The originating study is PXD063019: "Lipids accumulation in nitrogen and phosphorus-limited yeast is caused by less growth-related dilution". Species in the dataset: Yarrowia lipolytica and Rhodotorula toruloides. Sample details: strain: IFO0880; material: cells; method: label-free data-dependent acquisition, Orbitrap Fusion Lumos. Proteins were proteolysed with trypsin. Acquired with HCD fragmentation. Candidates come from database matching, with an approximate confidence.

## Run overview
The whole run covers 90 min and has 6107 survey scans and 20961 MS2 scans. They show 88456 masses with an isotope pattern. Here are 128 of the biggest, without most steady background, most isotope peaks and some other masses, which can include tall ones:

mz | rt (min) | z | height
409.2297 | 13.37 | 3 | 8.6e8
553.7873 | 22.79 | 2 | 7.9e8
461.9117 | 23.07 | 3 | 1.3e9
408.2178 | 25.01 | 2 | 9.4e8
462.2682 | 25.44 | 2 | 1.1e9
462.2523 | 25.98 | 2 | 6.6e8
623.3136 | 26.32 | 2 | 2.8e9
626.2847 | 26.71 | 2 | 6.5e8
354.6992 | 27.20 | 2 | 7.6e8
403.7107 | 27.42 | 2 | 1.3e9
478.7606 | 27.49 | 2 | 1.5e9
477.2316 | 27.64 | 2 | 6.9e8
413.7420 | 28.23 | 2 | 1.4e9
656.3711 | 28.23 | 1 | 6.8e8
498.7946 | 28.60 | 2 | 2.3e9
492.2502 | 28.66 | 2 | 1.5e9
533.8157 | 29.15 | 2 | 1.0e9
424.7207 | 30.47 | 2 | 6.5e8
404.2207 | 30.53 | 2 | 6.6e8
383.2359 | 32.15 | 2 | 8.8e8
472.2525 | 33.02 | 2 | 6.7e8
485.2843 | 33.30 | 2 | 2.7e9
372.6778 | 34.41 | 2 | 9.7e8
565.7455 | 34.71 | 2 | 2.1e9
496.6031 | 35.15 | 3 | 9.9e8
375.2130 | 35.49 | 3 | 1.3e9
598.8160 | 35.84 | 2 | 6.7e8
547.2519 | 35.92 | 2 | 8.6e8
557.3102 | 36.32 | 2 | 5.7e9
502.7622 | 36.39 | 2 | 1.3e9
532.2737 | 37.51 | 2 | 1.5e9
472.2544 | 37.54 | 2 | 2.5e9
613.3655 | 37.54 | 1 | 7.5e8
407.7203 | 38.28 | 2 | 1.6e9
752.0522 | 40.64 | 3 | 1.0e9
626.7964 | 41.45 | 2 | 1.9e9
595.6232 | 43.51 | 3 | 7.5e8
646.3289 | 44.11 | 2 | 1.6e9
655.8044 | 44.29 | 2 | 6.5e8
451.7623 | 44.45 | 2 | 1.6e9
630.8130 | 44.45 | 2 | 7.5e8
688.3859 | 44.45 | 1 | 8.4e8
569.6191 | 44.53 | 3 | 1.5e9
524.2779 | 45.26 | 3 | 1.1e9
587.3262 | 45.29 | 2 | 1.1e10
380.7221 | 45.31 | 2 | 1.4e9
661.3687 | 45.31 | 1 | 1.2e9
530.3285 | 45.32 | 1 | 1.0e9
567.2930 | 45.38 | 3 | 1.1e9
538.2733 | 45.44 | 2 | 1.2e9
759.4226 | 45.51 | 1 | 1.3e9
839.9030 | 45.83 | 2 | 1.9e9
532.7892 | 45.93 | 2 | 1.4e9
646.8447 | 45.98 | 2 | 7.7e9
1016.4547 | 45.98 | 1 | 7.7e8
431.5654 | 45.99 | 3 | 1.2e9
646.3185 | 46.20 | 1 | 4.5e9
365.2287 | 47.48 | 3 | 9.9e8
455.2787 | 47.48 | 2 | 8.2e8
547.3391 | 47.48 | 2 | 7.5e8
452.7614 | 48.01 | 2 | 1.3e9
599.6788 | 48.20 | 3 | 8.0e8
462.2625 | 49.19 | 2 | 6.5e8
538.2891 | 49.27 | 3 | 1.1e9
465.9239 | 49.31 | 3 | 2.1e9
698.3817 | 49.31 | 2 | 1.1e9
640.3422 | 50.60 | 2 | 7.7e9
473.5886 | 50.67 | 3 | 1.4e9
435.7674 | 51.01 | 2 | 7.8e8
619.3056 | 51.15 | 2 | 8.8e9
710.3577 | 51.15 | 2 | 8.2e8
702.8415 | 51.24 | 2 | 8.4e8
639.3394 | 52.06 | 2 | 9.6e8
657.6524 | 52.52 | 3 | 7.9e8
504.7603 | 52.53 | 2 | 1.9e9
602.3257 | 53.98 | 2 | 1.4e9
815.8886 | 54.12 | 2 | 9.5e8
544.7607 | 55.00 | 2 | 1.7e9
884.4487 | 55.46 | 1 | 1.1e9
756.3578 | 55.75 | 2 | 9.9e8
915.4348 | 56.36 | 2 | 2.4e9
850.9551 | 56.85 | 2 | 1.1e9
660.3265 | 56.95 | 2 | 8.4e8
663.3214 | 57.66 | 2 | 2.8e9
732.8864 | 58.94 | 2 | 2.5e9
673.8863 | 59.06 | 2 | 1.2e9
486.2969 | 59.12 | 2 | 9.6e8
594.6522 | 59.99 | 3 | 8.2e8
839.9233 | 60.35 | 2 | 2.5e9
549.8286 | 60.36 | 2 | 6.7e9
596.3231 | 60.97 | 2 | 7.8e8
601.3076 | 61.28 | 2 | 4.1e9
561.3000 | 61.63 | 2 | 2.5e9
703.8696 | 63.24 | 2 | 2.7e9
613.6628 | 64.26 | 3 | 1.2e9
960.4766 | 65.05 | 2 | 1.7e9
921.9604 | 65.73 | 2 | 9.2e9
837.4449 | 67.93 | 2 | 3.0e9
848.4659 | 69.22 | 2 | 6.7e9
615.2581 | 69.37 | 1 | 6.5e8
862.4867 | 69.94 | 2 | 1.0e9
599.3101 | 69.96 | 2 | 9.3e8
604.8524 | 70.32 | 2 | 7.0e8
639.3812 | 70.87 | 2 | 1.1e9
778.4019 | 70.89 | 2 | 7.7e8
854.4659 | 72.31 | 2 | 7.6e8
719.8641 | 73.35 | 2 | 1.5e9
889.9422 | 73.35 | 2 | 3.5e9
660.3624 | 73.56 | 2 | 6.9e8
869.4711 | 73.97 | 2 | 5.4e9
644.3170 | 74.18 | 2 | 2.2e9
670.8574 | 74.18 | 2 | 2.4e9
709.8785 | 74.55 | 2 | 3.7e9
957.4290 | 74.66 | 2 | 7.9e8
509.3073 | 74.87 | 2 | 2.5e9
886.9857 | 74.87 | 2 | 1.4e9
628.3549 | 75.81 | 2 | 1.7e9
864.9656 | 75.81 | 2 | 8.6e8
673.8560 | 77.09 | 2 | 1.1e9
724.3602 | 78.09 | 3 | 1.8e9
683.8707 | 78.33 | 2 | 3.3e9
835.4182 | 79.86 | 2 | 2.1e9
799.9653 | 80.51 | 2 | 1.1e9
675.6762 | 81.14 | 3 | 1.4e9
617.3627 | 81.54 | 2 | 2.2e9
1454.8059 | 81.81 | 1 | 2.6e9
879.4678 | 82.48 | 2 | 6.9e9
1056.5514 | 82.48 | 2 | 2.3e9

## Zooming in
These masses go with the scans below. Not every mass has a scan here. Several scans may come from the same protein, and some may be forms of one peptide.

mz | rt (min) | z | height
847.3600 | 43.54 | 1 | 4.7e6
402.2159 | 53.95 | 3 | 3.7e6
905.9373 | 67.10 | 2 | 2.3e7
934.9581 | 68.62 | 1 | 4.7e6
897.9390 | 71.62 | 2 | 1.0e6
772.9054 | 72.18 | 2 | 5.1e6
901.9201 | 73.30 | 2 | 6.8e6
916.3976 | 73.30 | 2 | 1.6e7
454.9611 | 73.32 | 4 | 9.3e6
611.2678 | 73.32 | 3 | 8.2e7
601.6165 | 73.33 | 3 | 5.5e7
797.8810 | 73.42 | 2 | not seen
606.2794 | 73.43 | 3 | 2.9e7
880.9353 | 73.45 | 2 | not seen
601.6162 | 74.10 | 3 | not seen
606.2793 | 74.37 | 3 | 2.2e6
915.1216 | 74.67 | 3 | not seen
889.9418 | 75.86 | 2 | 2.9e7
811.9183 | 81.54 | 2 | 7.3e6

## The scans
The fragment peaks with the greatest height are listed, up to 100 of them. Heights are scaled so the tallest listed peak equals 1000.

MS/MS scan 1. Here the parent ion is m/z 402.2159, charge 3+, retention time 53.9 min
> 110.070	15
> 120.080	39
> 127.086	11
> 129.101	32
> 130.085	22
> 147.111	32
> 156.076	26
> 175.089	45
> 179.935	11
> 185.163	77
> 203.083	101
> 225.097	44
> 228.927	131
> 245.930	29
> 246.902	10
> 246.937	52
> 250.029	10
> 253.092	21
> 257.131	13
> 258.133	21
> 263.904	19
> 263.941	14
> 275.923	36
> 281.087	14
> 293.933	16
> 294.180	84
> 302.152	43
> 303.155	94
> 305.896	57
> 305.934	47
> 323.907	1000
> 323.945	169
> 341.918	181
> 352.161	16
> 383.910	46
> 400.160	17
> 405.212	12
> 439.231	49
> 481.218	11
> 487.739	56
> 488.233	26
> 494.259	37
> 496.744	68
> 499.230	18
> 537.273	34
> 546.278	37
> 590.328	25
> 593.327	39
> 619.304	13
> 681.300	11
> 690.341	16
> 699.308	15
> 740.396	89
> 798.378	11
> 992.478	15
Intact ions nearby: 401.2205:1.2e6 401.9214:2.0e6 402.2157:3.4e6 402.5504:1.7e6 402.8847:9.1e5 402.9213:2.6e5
Peptide: LVN(+0.98)HFVAEFK
Confidence: very high, 99%
Annotated peaks: {"Imm-H": 110.070, "Imm-F": 120.080, "y1-H2O": 129.101, "y1-NH3": 130.085, "y1": 147.111, "a2": 185.163, "y2": 294.180, "internal VN(+0.98)H": 352.161, "internal N(+0.98)HF": 400.160, "y3-H2O": 405.212, "y7(2+)": 439.231, "y8-H2O(2+)": 487.739, "y8-NH3(2+)": 488.233, "y4": 494.259, "y8(2+)": 496.744, "internal VN(+0.98)HF": 499.230, "y9-H2O(2+)": 537.273, "y9(2+)": 546.278, "y5": 593.327, "y6": 740.396, "y8": 992.478}

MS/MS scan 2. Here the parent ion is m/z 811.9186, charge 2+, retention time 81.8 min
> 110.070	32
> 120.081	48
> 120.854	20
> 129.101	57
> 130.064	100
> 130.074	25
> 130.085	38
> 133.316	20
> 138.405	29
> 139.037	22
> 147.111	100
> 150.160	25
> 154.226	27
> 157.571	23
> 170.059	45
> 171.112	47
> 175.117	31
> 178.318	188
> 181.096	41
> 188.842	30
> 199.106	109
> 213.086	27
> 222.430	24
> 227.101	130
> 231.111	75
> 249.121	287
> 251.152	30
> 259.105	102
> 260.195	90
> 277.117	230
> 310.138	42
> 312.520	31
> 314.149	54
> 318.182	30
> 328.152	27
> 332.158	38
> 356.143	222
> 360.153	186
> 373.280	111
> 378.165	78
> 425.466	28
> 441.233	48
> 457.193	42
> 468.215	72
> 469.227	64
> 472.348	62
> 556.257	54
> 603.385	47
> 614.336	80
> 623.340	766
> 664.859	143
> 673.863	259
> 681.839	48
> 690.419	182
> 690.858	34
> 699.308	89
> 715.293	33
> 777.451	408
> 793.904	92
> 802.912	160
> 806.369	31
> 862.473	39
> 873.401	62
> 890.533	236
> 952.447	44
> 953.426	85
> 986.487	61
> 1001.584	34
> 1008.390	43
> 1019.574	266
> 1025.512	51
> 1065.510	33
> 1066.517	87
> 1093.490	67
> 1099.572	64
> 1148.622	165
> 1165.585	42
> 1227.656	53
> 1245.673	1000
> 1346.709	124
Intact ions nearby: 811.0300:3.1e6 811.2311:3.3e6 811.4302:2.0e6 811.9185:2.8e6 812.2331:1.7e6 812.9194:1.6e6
Peptide: EFTPEEISSMVLLK
Confidence: very high, 99%
Annotated peaks: {"Imm-F": 120.081, "y1-H2O": 129.101, "y1-NH3": 130.085, "y1": 147.111, "internal TP-CO": 171.112, "internal TP-H2O": 181.096, "internal TP": 199.106, "internal PE": 227.101, "a2": 249.121, "b2-H2O": 259.105, "y2": 260.195, "b2": 277.117, "internal TPE-H2O": 310.138, "internal TPE": 328.152, "internal PEE": 356.143, "b3-H2O": 360.153, "y3": 373.280, "b3": 378.165, "internal TPEE": 457.193, "internal PEEI": 469.227, "y4": 472.348, "internal PEEIS": 556.257, "y5": 603.385, "y11-H2O(2+)": 614.336, "y11(2+)": 623.340, "y12-H2O(2+)": 664.859, "y12(2+)": 673.863, "y6": 690.419, "b6-H2O": 715.293, "y7": 777.451, "precursor-H2O(2+)": 802.912, "y8": 890.533, "y9": 1019.574, "y10": 1148.622, "y11-H2O": 1227.656, "y11": 1245.673, "y12": 1346.709}

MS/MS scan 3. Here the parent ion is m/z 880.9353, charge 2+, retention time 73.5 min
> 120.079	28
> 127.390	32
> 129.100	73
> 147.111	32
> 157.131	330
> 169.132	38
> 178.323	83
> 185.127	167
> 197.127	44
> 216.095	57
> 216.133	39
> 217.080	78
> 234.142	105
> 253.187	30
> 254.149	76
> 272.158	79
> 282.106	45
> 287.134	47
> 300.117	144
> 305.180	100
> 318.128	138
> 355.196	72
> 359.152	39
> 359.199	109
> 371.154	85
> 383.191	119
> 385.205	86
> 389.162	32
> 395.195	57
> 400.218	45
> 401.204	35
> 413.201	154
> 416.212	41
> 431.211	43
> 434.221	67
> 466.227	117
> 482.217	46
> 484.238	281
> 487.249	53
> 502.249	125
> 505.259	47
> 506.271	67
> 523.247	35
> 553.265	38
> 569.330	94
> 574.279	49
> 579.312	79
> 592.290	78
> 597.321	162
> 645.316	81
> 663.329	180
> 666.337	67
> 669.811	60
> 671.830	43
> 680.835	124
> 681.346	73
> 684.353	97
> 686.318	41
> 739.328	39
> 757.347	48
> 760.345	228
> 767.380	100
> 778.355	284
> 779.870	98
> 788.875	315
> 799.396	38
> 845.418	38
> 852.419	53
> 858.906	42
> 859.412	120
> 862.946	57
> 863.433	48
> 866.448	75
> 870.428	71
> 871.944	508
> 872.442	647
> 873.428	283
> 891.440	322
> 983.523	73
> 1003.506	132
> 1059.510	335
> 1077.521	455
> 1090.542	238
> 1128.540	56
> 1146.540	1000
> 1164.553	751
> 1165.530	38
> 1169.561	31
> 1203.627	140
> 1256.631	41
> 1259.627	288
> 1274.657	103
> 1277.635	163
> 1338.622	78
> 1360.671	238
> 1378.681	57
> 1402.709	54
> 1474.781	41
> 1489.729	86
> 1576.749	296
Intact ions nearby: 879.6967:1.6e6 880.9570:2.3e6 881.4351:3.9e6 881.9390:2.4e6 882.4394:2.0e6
Peptide: AISET(-18.01)ISWLDASAEASK
Confidence: moderate, 80%
Also possible: AISETIS(-18.01)WLDASAEASK, very low, 10%; another sequence or form, very low, 10%
Annotated peaks (best match): {"y1-H2O": 129.100, "y1": 147.111, "a2": 157.131, "internal T(-18.01)I-CO": 169.132, "b2": 185.127, "internal T(-18.01)I": 197.127, "y2-H2O": 216.133, "internal SE": 217.080, "y2": 234.142, "b3-H2O": 254.149, "b3": 272.158, "internal SET(-18.01)-H2O": 282.106, "internal SET(-18.01)": 300.117, "y3": 305.180, "internal ASAE": 359.152, "b4-H2O": 383.191, "b4": 401.204, "internal ISET(-18.01)": 413.201, "y4-H2O": 416.212, "y4": 434.221, "b5-H2O": 466.227, "b5": 484.238, "y5-H2O": 487.249, "y5": 505.259, "a6": 569.330, "y6-H2O": 574.279, "b6-H2O": 579.312, "y6": 592.290, "b6": 597.321, "y7-H2O": 645.316, "y7": 663.329, "b7-H2O": 666.337, "y13-H2O(2+)": 671.830, "y13(2+)": 680.835, "b7": 684.353, "y8-H2O": 760.345, "y8": 778.355, "y15-H2O(2+)": 779.870, "y15(2+)": 788.875, "y16(2+)": 845.418, "b8-H2O": 852.419, "b8": 870.428, "precursor-H2O(2+)": 871.944, "precursor-NH3(2+)": 872.442, "y9-H2O": 873.428, "y9": 891.440, "b9": 983.523, "y10-H2O": 1059.510, "y10": 1077.521, "y11-H2O": 1146.540, "y11": 1164.553, "b11": 1169.561, "b12": 1256.631, "y12-H2O": 1259.627, "y12": 1277.635, "y13": 1360.671, "y14": 1489.729, "y15": 1576.749}

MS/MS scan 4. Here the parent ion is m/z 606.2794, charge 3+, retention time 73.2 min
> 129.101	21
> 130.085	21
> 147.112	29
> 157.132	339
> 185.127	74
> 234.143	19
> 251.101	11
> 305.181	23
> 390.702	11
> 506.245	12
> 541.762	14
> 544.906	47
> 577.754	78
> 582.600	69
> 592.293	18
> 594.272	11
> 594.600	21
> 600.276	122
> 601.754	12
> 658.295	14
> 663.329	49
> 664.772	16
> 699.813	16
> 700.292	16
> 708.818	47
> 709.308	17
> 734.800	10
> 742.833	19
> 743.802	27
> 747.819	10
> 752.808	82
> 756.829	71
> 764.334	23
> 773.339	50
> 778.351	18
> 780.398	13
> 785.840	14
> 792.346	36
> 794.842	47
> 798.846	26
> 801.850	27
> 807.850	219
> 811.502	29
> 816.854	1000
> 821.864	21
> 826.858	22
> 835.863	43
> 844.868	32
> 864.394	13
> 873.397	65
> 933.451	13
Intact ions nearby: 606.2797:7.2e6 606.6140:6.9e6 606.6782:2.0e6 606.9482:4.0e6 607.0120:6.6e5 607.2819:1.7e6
Peptide: AISETISWLDASAEASK with a calcium ion in place of two protons (+37.947 Da); the site is not settled
Confidence: high, 90%
Annotated peaks: {"y1-H2O": 129.101, "y1-NH3": 130.085, "y1": 147.112, "a2": 157.132, "b2": 185.127, "y2": 234.143, "y3": 305.181, "y15(3+)": 544.906, "y16(3+)": 582.600, "y6": 592.293, "precursor-H2O(3+)": 600.276, "y11(2+)": 601.754, "y12(2+)": 658.295, "y7": 663.329, "y13-H2O(2+)": 699.813, "y13(2+)": 708.818, "y14-H2O(2+)": 764.334, "y14(2+)": 773.339, "y15-H2O(2+)": 807.850, "y15(2+)": 816.854, "y16-H2O(2+)": 864.394, "y16(2+)": 873.397}

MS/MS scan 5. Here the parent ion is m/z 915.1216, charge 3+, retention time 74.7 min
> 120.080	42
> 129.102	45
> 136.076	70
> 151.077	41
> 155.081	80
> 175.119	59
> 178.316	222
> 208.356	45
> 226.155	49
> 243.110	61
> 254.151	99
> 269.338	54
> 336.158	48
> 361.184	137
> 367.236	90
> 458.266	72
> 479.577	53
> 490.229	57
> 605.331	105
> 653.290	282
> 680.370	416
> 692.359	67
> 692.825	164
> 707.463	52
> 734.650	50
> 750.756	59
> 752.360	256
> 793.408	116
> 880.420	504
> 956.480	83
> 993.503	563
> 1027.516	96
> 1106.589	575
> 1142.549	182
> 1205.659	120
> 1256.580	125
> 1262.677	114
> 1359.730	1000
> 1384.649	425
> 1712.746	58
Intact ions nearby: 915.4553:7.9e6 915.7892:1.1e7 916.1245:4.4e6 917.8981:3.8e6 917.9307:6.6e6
Peptide: KSEIFSTYADNQPGVLIQVYEGER
Confidence: very high, 99%
Annotated peaks: {"Imm-F": 120.080, "Imm-Y": 136.076, "internal PG": 155.081, "y1": 175.119, "internal NQ": 243.110, "internal PGV": 254.151, "internal FST": 336.158, "y3": 361.184, "internal PGVL": 367.236, "b4": 458.266, "y4": 490.229, "b5": 605.331, "y5": 653.290, "y12(2+)": 680.370, "b6": 692.359, "b12(2+)": 692.825, "y6": 752.360, "b7": 793.408, "y7": 880.420, "b8": 956.480, "y8": 993.503, "b9": 1027.516, "y9": 1106.589, "b10": 1142.549, "y10": 1205.659, "b11": 1256.580, "y11": 1262.677, "y12": 1359.730, "b12": 1384.649}

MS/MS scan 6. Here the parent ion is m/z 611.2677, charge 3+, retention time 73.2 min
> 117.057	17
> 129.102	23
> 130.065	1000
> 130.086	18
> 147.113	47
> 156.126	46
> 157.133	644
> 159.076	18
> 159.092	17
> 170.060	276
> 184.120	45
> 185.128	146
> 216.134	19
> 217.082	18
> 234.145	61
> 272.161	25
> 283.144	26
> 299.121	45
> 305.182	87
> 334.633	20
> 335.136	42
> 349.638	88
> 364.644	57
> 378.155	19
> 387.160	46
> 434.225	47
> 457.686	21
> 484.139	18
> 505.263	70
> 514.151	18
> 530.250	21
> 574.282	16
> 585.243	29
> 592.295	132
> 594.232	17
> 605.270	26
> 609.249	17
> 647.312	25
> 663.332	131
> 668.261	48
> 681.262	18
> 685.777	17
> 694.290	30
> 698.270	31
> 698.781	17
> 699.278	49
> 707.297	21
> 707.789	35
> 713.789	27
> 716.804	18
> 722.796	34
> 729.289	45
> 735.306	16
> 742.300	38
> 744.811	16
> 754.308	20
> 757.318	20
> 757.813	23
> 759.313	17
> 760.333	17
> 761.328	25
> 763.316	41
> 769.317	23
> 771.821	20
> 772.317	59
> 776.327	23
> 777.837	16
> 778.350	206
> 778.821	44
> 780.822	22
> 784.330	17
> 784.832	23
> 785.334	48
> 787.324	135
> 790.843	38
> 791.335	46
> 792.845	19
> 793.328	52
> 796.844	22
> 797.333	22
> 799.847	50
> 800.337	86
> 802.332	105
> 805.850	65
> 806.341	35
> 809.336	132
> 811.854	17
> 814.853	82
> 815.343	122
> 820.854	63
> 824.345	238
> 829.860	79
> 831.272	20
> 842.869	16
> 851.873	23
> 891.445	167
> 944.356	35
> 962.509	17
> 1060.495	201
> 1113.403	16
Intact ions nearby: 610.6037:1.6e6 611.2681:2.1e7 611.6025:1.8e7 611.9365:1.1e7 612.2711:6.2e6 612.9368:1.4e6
Compared with scan 4, the neutral mass is about 14.96 Da heavier. Recurring here: that scan's b2, y1, y2, y3, y6 and y7. Shifted by that mass, divided by the ion's charge: scan 4's y14(2+) to 780.822, y15(2+) to 824.345.
Peptide: AISETISWLDASAEASK plus an iron(III) ion in place of three protons (+52.911 Da), site not determined
Confidence: high, 90%
Annotated peaks: {"y1-H2O": 129.102, "y1-NH3": 130.086, "y1": 147.113, "a2": 157.133, "Imm-W": 159.092, "b2": 185.128, "y2-H2O": 216.134, "y2": 234.145, "b3": 272.161, "y3": 305.182, "y4": 434.225, "y5": 505.263, "y6-H2O": 574.282, "y6": 592.295, "precursor-H2O(3+)": 605.270, "y7": 663.332, "y13-H2O(2+)": 707.297, "y13-NH3(2+)": 707.789, "y14-H2O(2+)": 771.821, "y14-NH3(2+)": 772.317, "y14(2+)": 780.822, "y15-H2O(2+)": 815.343, "y15(2+)": 824.345, "y8": 831.272, "y9": 944.356, "y10-NH3": 1113.403}

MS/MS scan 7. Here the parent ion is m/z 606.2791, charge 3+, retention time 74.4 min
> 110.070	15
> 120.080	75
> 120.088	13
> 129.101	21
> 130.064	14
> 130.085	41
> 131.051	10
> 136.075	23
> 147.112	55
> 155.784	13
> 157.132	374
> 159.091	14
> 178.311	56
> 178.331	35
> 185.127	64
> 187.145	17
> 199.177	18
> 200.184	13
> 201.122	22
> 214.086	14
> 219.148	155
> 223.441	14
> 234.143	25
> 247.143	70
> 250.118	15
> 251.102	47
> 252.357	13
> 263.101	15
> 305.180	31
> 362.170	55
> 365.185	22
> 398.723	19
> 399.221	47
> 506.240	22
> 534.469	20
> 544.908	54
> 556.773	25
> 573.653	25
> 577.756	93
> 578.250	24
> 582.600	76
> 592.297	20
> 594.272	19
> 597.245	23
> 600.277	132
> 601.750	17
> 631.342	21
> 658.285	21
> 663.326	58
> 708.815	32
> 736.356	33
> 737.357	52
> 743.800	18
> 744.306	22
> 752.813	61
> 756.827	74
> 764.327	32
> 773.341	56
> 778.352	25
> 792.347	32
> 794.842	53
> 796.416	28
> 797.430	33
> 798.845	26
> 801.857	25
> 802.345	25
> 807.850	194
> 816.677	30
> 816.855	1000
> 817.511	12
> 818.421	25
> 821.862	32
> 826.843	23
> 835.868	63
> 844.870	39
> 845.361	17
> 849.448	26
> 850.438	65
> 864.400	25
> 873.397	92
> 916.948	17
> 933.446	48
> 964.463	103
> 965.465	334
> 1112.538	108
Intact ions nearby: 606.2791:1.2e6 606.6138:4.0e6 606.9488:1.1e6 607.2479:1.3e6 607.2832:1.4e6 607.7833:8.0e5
Same precursor as scan 4. The peaks in common include scan 4's y11(2+), y12(2+), y13(2+), y14(2+), y15(2+), y15(3+), y16(2+) and y16(3+).
Peptide: AISETISWLDASAEASK with a calcium ion in place of two protons (+37.947 Da) (unlocalised)
Confidence: high, 90%
Annotated peaks: {"y1-H2O": 129.101, "y1-NH3": 130.085, "y1": 147.112, "a2": 157.132, "Imm-W": 159.091, "b2": 185.127, "internal IS": 201.122, "y2": 234.143, "y3": 305.180, "y15(3+)": 544.908, "y16(3+)": 582.600, "y6": 592.297, "precursor-H2O(3+)": 600.277, "y11(2+)": 601.750, "y12(2+)": 658.285, "y7": 663.326, "y13(2+)": 708.815, "y14-H2O(2+)": 764.327, "y14(2+)": 773.341, "y15-H2O(2+)": 807.850, "y15(2+)": 816.855, "y16(2+)": 873.397}

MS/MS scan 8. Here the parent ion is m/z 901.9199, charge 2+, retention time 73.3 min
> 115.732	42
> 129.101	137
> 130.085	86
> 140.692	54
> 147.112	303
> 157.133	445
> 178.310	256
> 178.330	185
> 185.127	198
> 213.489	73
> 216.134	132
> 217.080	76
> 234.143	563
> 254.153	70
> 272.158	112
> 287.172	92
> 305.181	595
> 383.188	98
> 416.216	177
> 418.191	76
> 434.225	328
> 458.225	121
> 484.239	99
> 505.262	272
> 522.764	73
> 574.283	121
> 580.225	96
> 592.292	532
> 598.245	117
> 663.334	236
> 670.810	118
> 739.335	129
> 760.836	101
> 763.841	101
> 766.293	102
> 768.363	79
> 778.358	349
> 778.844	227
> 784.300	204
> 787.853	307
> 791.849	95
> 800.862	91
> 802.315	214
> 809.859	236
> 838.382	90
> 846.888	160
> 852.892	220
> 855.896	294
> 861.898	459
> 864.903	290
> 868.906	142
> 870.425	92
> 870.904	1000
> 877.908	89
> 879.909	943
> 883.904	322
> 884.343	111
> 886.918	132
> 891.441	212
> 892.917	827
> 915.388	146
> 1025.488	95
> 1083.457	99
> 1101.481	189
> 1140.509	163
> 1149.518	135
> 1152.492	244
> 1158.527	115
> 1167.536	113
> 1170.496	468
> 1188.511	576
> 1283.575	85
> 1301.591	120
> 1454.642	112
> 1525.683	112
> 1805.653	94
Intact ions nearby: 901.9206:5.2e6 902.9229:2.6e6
Compared with scan 7, the neutral mass is about 13.99 Da lighter. Shared peaks include that scan's b2, y1, y2, y3, y6 and y7. Moved by the same mass, divided by the ion's charge: that scan's y15(2+) to 809.859.
Peptide: AISETISWLDASAEASK with an aluminium ion in place of three protons (+23.958 Da) (unlocalised)
Confidence: high, 90%
Annotated peaks: {"y1-H2O": 129.101, "y1-NH3": 130.085, "y1": 147.112, "a2": 157.133, "b2": 185.127, "y2-H2O": 216.134, "internal SE": 217.080, "y2": 234.143, "b3-H2O": 254.153, "b3": 272.158, "y3-H2O": 287.172, "y3": 305.181, "b4-H2O": 383.188, "y4-H2O": 416.216, "y4": 434.225, "b5-H2O": 484.239, "y5": 505.262, "y6-H2O": 574.283, "y6": 592.292, "y7": 663.334, "y8-H2O": 784.300, "y15-H2O(2+)": 800.862, "y8": 802.315, "y15(2+)": 809.859, "b8-H2O": 870.425, "precursor-H2O(2+)": 892.917, "y9": 915.388, "y10-H2O": 1083.457, "y10": 1101.481, "b10": 1140.509, "y11-H2O": 1170.496, "y11": 1188.511, "y12-H2O": 1283.575, "y12": 1301.591}

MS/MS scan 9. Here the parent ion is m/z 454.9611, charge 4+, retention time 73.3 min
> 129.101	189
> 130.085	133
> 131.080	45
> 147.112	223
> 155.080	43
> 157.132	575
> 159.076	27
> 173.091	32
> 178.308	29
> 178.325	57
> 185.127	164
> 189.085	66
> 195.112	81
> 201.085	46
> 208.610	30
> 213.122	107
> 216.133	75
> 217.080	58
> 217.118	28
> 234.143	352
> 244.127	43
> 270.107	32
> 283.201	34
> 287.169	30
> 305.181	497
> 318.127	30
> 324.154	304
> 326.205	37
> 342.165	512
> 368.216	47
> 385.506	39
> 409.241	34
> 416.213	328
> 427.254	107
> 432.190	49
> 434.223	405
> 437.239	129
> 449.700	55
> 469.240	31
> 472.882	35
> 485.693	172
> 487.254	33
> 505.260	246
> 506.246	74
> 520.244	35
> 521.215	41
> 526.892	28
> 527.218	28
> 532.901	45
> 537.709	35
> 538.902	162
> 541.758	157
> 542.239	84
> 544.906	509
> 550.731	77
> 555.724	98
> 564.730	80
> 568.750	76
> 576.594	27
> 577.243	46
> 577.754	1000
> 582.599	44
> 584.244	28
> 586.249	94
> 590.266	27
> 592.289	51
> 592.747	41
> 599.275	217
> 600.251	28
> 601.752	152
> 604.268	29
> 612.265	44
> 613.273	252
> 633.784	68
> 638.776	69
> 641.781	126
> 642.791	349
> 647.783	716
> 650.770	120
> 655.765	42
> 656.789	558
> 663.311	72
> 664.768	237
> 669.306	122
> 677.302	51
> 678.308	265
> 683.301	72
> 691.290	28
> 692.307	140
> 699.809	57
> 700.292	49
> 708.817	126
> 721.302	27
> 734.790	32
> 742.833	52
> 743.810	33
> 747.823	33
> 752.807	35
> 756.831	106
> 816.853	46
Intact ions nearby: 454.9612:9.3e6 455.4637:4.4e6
The same neutral mass as scan 7, in a different charge state. Recurring here: scan 7's b2, y1, y2, y3, y6, y11(2+), y13(2+) and y15(2+).
Peptide: AISETISWLDASAEASK and a calcium ion in place of two protons (+37.947 Da), position not fixed by the fragments
Confidence: high, 90%
Annotated peaks: {"y1-H2O": 129.101, "y1-NH3": 130.085, "y1": 147.112, "a2": 157.132, "b2": 185.127, "y4-H2O(2+)": 208.610, "y2-H2O": 216.133, "y2-NH3": 217.118, "y2": 234.143, "y5-H2O(2+)": 244.127, "y3-H2O": 287.169, "y3": 305.181, "internal SET": 318.127, "y4-H2O": 416.213, "y4": 434.223, "y5-H2O": 487.254, "y5": 505.260, "y6": 592.289, "y11-H2O(2+)": 592.747, "y11(2+)": 601.752, "y13-H2O(2+)": 699.809, "y13(2+)": 708.817, "y15(2+)": 816.853}

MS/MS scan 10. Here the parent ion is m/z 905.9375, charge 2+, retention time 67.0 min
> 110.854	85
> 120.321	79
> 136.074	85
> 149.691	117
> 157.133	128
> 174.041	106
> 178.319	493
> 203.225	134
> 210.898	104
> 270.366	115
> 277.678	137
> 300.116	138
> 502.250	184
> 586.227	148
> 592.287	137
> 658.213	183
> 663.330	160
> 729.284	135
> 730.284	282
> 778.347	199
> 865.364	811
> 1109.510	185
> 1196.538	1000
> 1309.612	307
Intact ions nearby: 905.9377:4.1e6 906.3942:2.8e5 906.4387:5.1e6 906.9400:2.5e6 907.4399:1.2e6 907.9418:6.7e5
Peptide: AISETISW(+31.99)LDASAEASK
Confidence: low, 40%
Also possible: another sequence or form, low, 60%
Annotated peaks: {"a2": 157.133, "b5": 502.250, "y6": 592.287, "y7": 663.330, "y8": 778.347, "y10": 1109.510, "y11": 1196.538, "y12": 1309.612}

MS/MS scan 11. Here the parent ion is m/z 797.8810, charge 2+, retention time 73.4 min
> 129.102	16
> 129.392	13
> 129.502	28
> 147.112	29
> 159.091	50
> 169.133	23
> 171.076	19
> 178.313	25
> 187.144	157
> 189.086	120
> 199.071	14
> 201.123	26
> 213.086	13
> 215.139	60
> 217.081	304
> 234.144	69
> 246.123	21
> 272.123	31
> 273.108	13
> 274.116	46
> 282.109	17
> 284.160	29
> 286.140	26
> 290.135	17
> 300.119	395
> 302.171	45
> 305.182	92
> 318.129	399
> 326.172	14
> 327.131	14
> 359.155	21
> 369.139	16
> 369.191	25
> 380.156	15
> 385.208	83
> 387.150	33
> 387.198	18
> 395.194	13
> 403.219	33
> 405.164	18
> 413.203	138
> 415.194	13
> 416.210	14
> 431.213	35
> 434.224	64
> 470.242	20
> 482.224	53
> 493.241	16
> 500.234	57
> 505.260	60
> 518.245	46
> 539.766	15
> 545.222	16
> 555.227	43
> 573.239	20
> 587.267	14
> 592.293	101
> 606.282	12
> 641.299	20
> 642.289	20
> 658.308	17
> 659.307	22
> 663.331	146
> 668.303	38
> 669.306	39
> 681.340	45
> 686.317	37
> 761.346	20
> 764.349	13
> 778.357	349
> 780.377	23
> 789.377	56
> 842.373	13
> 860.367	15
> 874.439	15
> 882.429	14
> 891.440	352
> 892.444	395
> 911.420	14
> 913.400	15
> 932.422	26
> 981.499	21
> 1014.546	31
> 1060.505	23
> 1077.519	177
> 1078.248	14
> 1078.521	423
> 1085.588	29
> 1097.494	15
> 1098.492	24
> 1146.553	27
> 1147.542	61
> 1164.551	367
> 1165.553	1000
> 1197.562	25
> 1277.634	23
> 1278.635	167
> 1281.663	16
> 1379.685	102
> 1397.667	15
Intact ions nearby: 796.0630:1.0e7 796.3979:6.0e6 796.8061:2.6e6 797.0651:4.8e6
Compared with scan 8, this peptide measures about 208.08 Da lighter. Shared peaks include that scan's y1, y2, y3, y4, y5, y6 and y7.
Peptide: SETISWLDASAEASK
Confidence: very high, 99%
Annotated peaks: {"y1-H2O": 129.102, "y1": 147.112, "Imm-W": 159.091, "internal TI-CO": 187.144, "a2": 189.086, "b2-H2O": 199.071, "internal IS": 201.123, "internal TI": 215.139, "b2": 217.081, "y2": 234.144, "internal SW-CO": 246.123, "internal AEA": 272.123, "internal SW": 274.116, "internal TIS-H2O": 284.160, "a3": 290.135, "b3-H2O": 300.119, "internal TIS": 302.171, "y3": 305.182, "b3": 318.129, "internal ASAE": 359.155, "a4": 403.219, "b4-H2O": 413.203, "internal WLD": 415.194, "y4-H2O": 416.210, "b4": 431.213, "y4": 434.224, "b5-H2O": 500.234, "y5": 505.260, "b5": 518.245, "y6": 592.293, "y7": 663.331, "b6-H2O": 686.317, "y8": 778.357, "y9": 891.440, "y9 isotope": 892.444, "y10": 1077.519, "y11": 1164.551, "y12": 1277.634}

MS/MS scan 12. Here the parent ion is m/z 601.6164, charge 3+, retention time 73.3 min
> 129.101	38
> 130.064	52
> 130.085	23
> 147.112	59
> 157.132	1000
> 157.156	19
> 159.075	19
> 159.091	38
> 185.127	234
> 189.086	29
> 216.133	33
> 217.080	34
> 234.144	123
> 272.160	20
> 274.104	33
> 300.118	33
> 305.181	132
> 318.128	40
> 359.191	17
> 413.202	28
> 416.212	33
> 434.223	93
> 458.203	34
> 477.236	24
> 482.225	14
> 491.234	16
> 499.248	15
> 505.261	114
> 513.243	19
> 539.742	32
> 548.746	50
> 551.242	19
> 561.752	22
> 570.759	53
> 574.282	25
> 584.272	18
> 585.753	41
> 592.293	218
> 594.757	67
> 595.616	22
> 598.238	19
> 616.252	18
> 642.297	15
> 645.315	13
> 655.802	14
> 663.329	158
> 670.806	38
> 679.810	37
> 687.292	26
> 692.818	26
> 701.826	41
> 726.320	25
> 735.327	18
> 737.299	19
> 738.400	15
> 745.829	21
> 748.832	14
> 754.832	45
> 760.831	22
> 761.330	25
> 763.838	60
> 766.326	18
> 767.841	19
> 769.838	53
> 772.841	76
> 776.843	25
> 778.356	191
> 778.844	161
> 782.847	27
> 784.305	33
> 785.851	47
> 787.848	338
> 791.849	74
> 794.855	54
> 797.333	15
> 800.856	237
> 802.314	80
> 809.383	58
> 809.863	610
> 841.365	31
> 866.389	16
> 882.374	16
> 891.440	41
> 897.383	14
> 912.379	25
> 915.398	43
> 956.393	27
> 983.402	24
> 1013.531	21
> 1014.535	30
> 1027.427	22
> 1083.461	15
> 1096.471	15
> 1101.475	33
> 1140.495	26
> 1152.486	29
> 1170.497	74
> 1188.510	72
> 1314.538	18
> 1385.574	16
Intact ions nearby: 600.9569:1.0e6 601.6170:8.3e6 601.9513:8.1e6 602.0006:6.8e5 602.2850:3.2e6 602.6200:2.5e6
The same neutral mass as scan 8, at another charge and at about the same time. The peaks in common include scan 8's y5, y6, y7, y8, y9, y10, y11 and y15(2+).
Peptide: AISETISWLDASAEASK, carrying an aluminium ion in place of three protons (+23.958 Da) at an undetermined site
Confidence: high, 90%
Annotated peaks: {"y1-H2O": 129.101, "y1-NH3": 130.085, "y1": 147.112, "a2": 157.132, "internal AS": 159.075, "Imm-W": 159.091, "b2": 185.127, "internal SE-CO": 189.086, "y2-H2O": 216.133, "internal SE": 217.080, "y2": 234.144, "b3": 272.160, "internal SET-H2O": 300.118, "y3": 305.181, "internal SET": 318.128, "y4-H2O": 416.212, "y4": 434.223, "y9(2+)": 458.203, "y5": 505.261, "y10(2+)": 551.242, "y6-H2O": 574.282, "y11-H2O(2+)": 585.753, "y6": 592.293, "y11(2+)": 594.757, "precursor-H2O(3+)": 595.616, "y12-H2O(2+)": 642.297, "y7-H2O": 645.315, "y7": 663.329, "y13-H2O(2+)": 692.818, "y13(2+)": 701.826, "y8-H2O": 784.305, "y15-H2O(2+)": 800.856, "y8": 802.314, "y15(2+)": 809.863, "y9-H2O": 897.383, "y9": 915.398, "y10-H2O": 1083.461, "y10": 1101.475, "y11-H2O": 1170.497, "y11": 1188.510}

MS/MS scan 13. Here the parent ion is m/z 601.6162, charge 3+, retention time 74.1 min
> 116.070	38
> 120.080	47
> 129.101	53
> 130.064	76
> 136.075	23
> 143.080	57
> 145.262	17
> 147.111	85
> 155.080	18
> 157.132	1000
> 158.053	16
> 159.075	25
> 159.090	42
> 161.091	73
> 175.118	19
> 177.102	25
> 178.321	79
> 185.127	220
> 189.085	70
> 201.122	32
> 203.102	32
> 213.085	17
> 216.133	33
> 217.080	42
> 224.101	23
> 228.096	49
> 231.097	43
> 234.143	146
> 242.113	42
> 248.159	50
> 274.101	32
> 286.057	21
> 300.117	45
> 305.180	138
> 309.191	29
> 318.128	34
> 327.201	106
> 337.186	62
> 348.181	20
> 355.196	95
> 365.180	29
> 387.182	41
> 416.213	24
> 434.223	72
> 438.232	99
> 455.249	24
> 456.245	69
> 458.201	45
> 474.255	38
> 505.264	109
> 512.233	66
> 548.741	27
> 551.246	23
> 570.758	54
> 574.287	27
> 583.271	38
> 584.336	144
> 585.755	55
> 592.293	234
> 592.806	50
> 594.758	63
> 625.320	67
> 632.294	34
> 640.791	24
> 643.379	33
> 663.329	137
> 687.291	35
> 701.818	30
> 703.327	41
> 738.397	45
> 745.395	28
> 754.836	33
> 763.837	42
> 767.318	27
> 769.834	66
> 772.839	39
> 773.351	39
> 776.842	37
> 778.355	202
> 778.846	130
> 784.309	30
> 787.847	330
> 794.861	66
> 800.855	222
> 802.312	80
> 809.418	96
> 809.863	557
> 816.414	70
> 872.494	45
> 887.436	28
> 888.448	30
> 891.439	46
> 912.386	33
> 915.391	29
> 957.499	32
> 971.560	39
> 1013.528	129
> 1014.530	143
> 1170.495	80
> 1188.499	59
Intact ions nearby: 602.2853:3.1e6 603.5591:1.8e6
The same precursor as scan 12. Shared peaks include that scan's y8, y9, y9(2+), y10(2+), y11, y11(2+), y13(2+) and y15(2+).
Peptide: AISETISWLDASAEASK plus an aluminium ion in place of three protons (+23.958 Da), site not determined
Confidence: high, 90%
Annotated peaks: {"y1-H2O": 129.101, "y1": 147.111, "a2": 157.132, "internal AS": 159.075, "Imm-W": 159.090, "b2": 185.127, "internal SE-CO": 189.085, "internal IS": 201.122, "internal ET-CO": 203.102, "internal ET-H2O": 213.085, "y2-H2O": 216.133, "internal SE": 217.080, "internal ET": 231.097, "y2": 234.143, "internal SET-H2O": 300.117, "y3": 305.180, "internal SET": 318.128, "y4-H2O": 416.213, "y4": 434.223, "y9(2+)": 458.201, "y5": 505.264, "y10(2+)": 551.246, "y6-H2O": 574.287, "y11-H2O(2+)": 585.755, "y6": 592.293, "y11(2+)": 594.758, "y7": 663.329, "y13(2+)": 701.818, "y8-H2O": 784.309, "y15-H2O(2+)": 800.855, "y8": 802.312, "y15(2+)": 809.863, "b8": 888.448, "y9": 915.391, "y11-H2O": 1170.495, "y11": 1188.499}

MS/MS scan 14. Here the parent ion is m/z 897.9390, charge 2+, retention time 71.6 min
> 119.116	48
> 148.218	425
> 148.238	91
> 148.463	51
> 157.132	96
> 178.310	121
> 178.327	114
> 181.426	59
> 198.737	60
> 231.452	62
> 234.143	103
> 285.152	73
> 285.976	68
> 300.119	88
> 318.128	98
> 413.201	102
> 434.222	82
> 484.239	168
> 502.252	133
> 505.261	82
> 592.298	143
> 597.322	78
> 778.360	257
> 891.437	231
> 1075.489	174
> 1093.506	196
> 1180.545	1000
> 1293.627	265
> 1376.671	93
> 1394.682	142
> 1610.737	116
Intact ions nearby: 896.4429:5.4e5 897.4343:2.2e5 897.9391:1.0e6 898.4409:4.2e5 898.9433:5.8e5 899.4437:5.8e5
Compared with scan 8, the neutral mass is about 7.96 Da lighter. Shared peaks include that scan's y2, y4, y5 and y6. Moved by the same mass: that scan's y10 to 1093.506, y11 to 1180.545, y12 to 1293.627.
Peptide: AISETISW(+15.99)LDASAEASK
Confidence: high, 90%
Annotated peaks: {"a2": 157.132, "y2": 234.143, "internal SET-H2O": 300.119, "internal SET": 318.128, "y4": 434.222, "b5-H2O": 484.239, "b5": 502.252, "y5": 505.261, "y6": 592.298, "b6-H2O": 597.322, "y8": 778.360, "y9": 891.437, "y10-H2O": 1075.489, "y10": 1093.506, "y11": 1180.545, "y12": 1293.627, "y13-H2O": 1376.671, "y13": 1394.682, "y15": 1610.737}

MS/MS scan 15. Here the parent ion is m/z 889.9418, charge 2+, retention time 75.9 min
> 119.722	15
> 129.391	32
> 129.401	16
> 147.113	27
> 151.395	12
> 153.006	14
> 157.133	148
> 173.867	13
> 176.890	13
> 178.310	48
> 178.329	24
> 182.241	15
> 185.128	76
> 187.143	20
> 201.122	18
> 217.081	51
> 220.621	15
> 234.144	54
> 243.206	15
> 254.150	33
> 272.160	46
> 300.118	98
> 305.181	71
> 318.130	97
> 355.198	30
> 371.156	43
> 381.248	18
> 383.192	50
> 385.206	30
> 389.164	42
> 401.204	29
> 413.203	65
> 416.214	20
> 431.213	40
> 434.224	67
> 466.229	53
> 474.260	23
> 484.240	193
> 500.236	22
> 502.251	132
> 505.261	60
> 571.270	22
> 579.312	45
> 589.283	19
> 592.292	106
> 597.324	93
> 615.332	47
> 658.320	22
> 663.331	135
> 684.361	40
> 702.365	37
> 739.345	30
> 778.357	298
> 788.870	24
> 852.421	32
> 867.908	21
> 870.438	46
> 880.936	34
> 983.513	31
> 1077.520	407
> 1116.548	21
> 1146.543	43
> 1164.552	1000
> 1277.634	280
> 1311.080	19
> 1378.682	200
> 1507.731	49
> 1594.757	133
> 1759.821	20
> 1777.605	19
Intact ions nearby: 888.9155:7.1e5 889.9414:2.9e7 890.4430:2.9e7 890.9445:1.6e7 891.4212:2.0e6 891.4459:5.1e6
Against scan 14, this peptide measures about 15.99 Da lighter. Shared peaks include that scan's b5, y2, y4, y5, y6 and y8. Moved by the same mass: that scan's y10 to 1077.520, y11 to 1164.552, y12 to 1277.634, y13 to 1378.682, y15 to 1594.757.
Peptide: AISETISWLDASAEASK
Confidence: very high, 99%
Annotated peaks: {"y1": 147.113, "a2": 157.133, "b2": 185.128, "internal IS": 201.122, "internal SE": 217.081, "y2": 234.144, "b3-H2O": 254.150, "b3": 272.160, "internal SET-H2O": 300.118, "y3": 305.181, "internal SET": 318.130, "b4-H2O": 383.192, "b4": 401.204, "y4-H2O": 416.214, "internal ISET": 431.213, "y4": 434.224, "b5-H2O": 484.240, "b5": 502.251, "y5": 505.261, "y6": 592.292, "b6-H2O": 597.324, "b6": 615.332, "y7": 663.331, "b7-H2O": 684.361, "b7": 702.365, "y8": 778.357, "y15-H2O(2+)": 788.870, "b8-H2O": 870.438, "precursor-H2O(2+)": 880.936, "b9-H2O": 983.513, "y10": 1077.520, "b10": 1116.548, "y11-H2O": 1146.543, "y11": 1164.552, "y12": 1277.634, "y13": 1378.682, "y14": 1507.731, "y15": 1594.757}

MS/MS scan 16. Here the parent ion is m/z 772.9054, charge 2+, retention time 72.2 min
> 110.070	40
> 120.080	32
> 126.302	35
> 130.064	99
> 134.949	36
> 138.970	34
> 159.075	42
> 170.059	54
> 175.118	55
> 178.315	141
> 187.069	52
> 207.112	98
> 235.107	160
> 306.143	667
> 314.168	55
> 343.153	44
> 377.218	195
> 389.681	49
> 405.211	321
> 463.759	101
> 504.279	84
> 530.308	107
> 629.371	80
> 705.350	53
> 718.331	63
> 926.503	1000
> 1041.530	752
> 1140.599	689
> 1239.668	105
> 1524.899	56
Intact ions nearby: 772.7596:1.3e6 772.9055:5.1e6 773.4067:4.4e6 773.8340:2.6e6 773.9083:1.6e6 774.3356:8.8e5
Peptide: SFAVVDPEAVAGAVGR
Confidence: very high, 99%
Annotated peaks: {"Imm-F": 120.080, "y1": 175.118, "a2": 207.112, "b2": 235.107, "b3": 306.143, "internal VVD": 314.168, "a4": 377.218, "b4": 405.211, "y10(2+)": 463.759, "b5": 504.279, "y6": 530.308, "y7": 629.371, "y10": 926.503, "y11": 1041.530, "y12": 1140.599, "y13": 1239.668}

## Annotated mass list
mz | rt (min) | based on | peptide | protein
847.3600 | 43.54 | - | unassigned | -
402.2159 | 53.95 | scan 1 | LVN(+0.98)HFVAEFK | Heat shock protein 70 family (A0A2T0A1H5)
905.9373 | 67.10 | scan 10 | AISETISW(+31.99)LDASAEASK (only a guess) | Heat shock protein 70 family (A0A2T0A1H5), if the peptide is right
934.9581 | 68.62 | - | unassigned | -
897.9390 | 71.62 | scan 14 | AISETISW(+15.99)LDASAEASK | Heat shock protein 70 family (A0A2T0A1H5)
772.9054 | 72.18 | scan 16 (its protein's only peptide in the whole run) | SFAVVDPEAVAGAVGR | FGENESH: predicted gene_10.303 protein (A0A0K3CMA5) (rests on one peptide)
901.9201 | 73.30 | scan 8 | AISETISWLDASAEASK plus an aluminium ion in place of three protons (+23.958 Da), site not determined | Heat shock protein 70 family (A0A2T0A1H5)
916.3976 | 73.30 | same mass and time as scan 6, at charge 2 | AISETISWLDASAEASK and an iron(III) ion in place of three protons (+52.911 Da), position not fixed by the fragments | Heat shock protein 70 family (A0A2T0A1H5)
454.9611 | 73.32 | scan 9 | AISETISWLDASAEASK, carrying a calcium ion in place of two protons (+37.947 Da) at an undetermined site | Heat shock protein 70 family (A0A2T0A1H5)
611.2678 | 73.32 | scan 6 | AISETISWLDASAEASK with an iron(III) ion in place of three protons (+52.911 Da); the site is not settled | Heat shock protein 70 family (A0A2T0A1H5)
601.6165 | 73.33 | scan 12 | AISETISWLDASAEASK with an aluminium ion in place of three protons (+23.958 Da); the site is not settled | Heat shock protein 70 family (A0A2T0A1H5)
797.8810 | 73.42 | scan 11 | SETISWLDASAEASK | Heat shock protein 70 family (A0A2T0A1H5)
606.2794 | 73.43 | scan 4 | AISETISWLDASAEASK plus a calcium ion in place of two protons (+37.947 Da), site not determined | Heat shock protein 70 family (A0A2T0A1H5)
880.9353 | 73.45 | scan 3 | AISET(-18.01)ISWLDASAEASK (site uncertain) | Heat shock protein 70 family (A0A2T0A1H5)
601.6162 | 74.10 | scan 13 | AISETISWLDASAEASK plus an aluminium ion in place of three protons (+23.958 Da), site not determined | Heat shock protein 70 family (A0A2T0A1H5)
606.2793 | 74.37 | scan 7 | AISETISWLDASAEASK + a calcium ion in place of two protons (+37.947 Da) (site open) | Heat shock protein 70 family (A0A2T0A1H5)
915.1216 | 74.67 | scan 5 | KSEIFSTYADNQPGVLIQVYEGER | Heat shock protein 70 family (A0A2T0A1H5)
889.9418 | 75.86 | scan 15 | AISETISWLDASAEASK | Heat shock protein 70 family (A0A2T0A1H5)
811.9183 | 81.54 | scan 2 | EFTPEEISSMVLLK | Heat shock protein 70 family (A0A2T0A1H5)

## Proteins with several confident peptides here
- Scans 1, 2, 3, 4, 5, 6, 7, 8, 9, 11, 12, 13, 14 and 15: 5 peptides of Heat shock protein 70 family (AAT19DRAFT_9983, A0A2T0A1H5). These scans cover residues 112-125, 236-245, 423-446 and 571-587 of its 663 residues. Scan 10 may belong here too.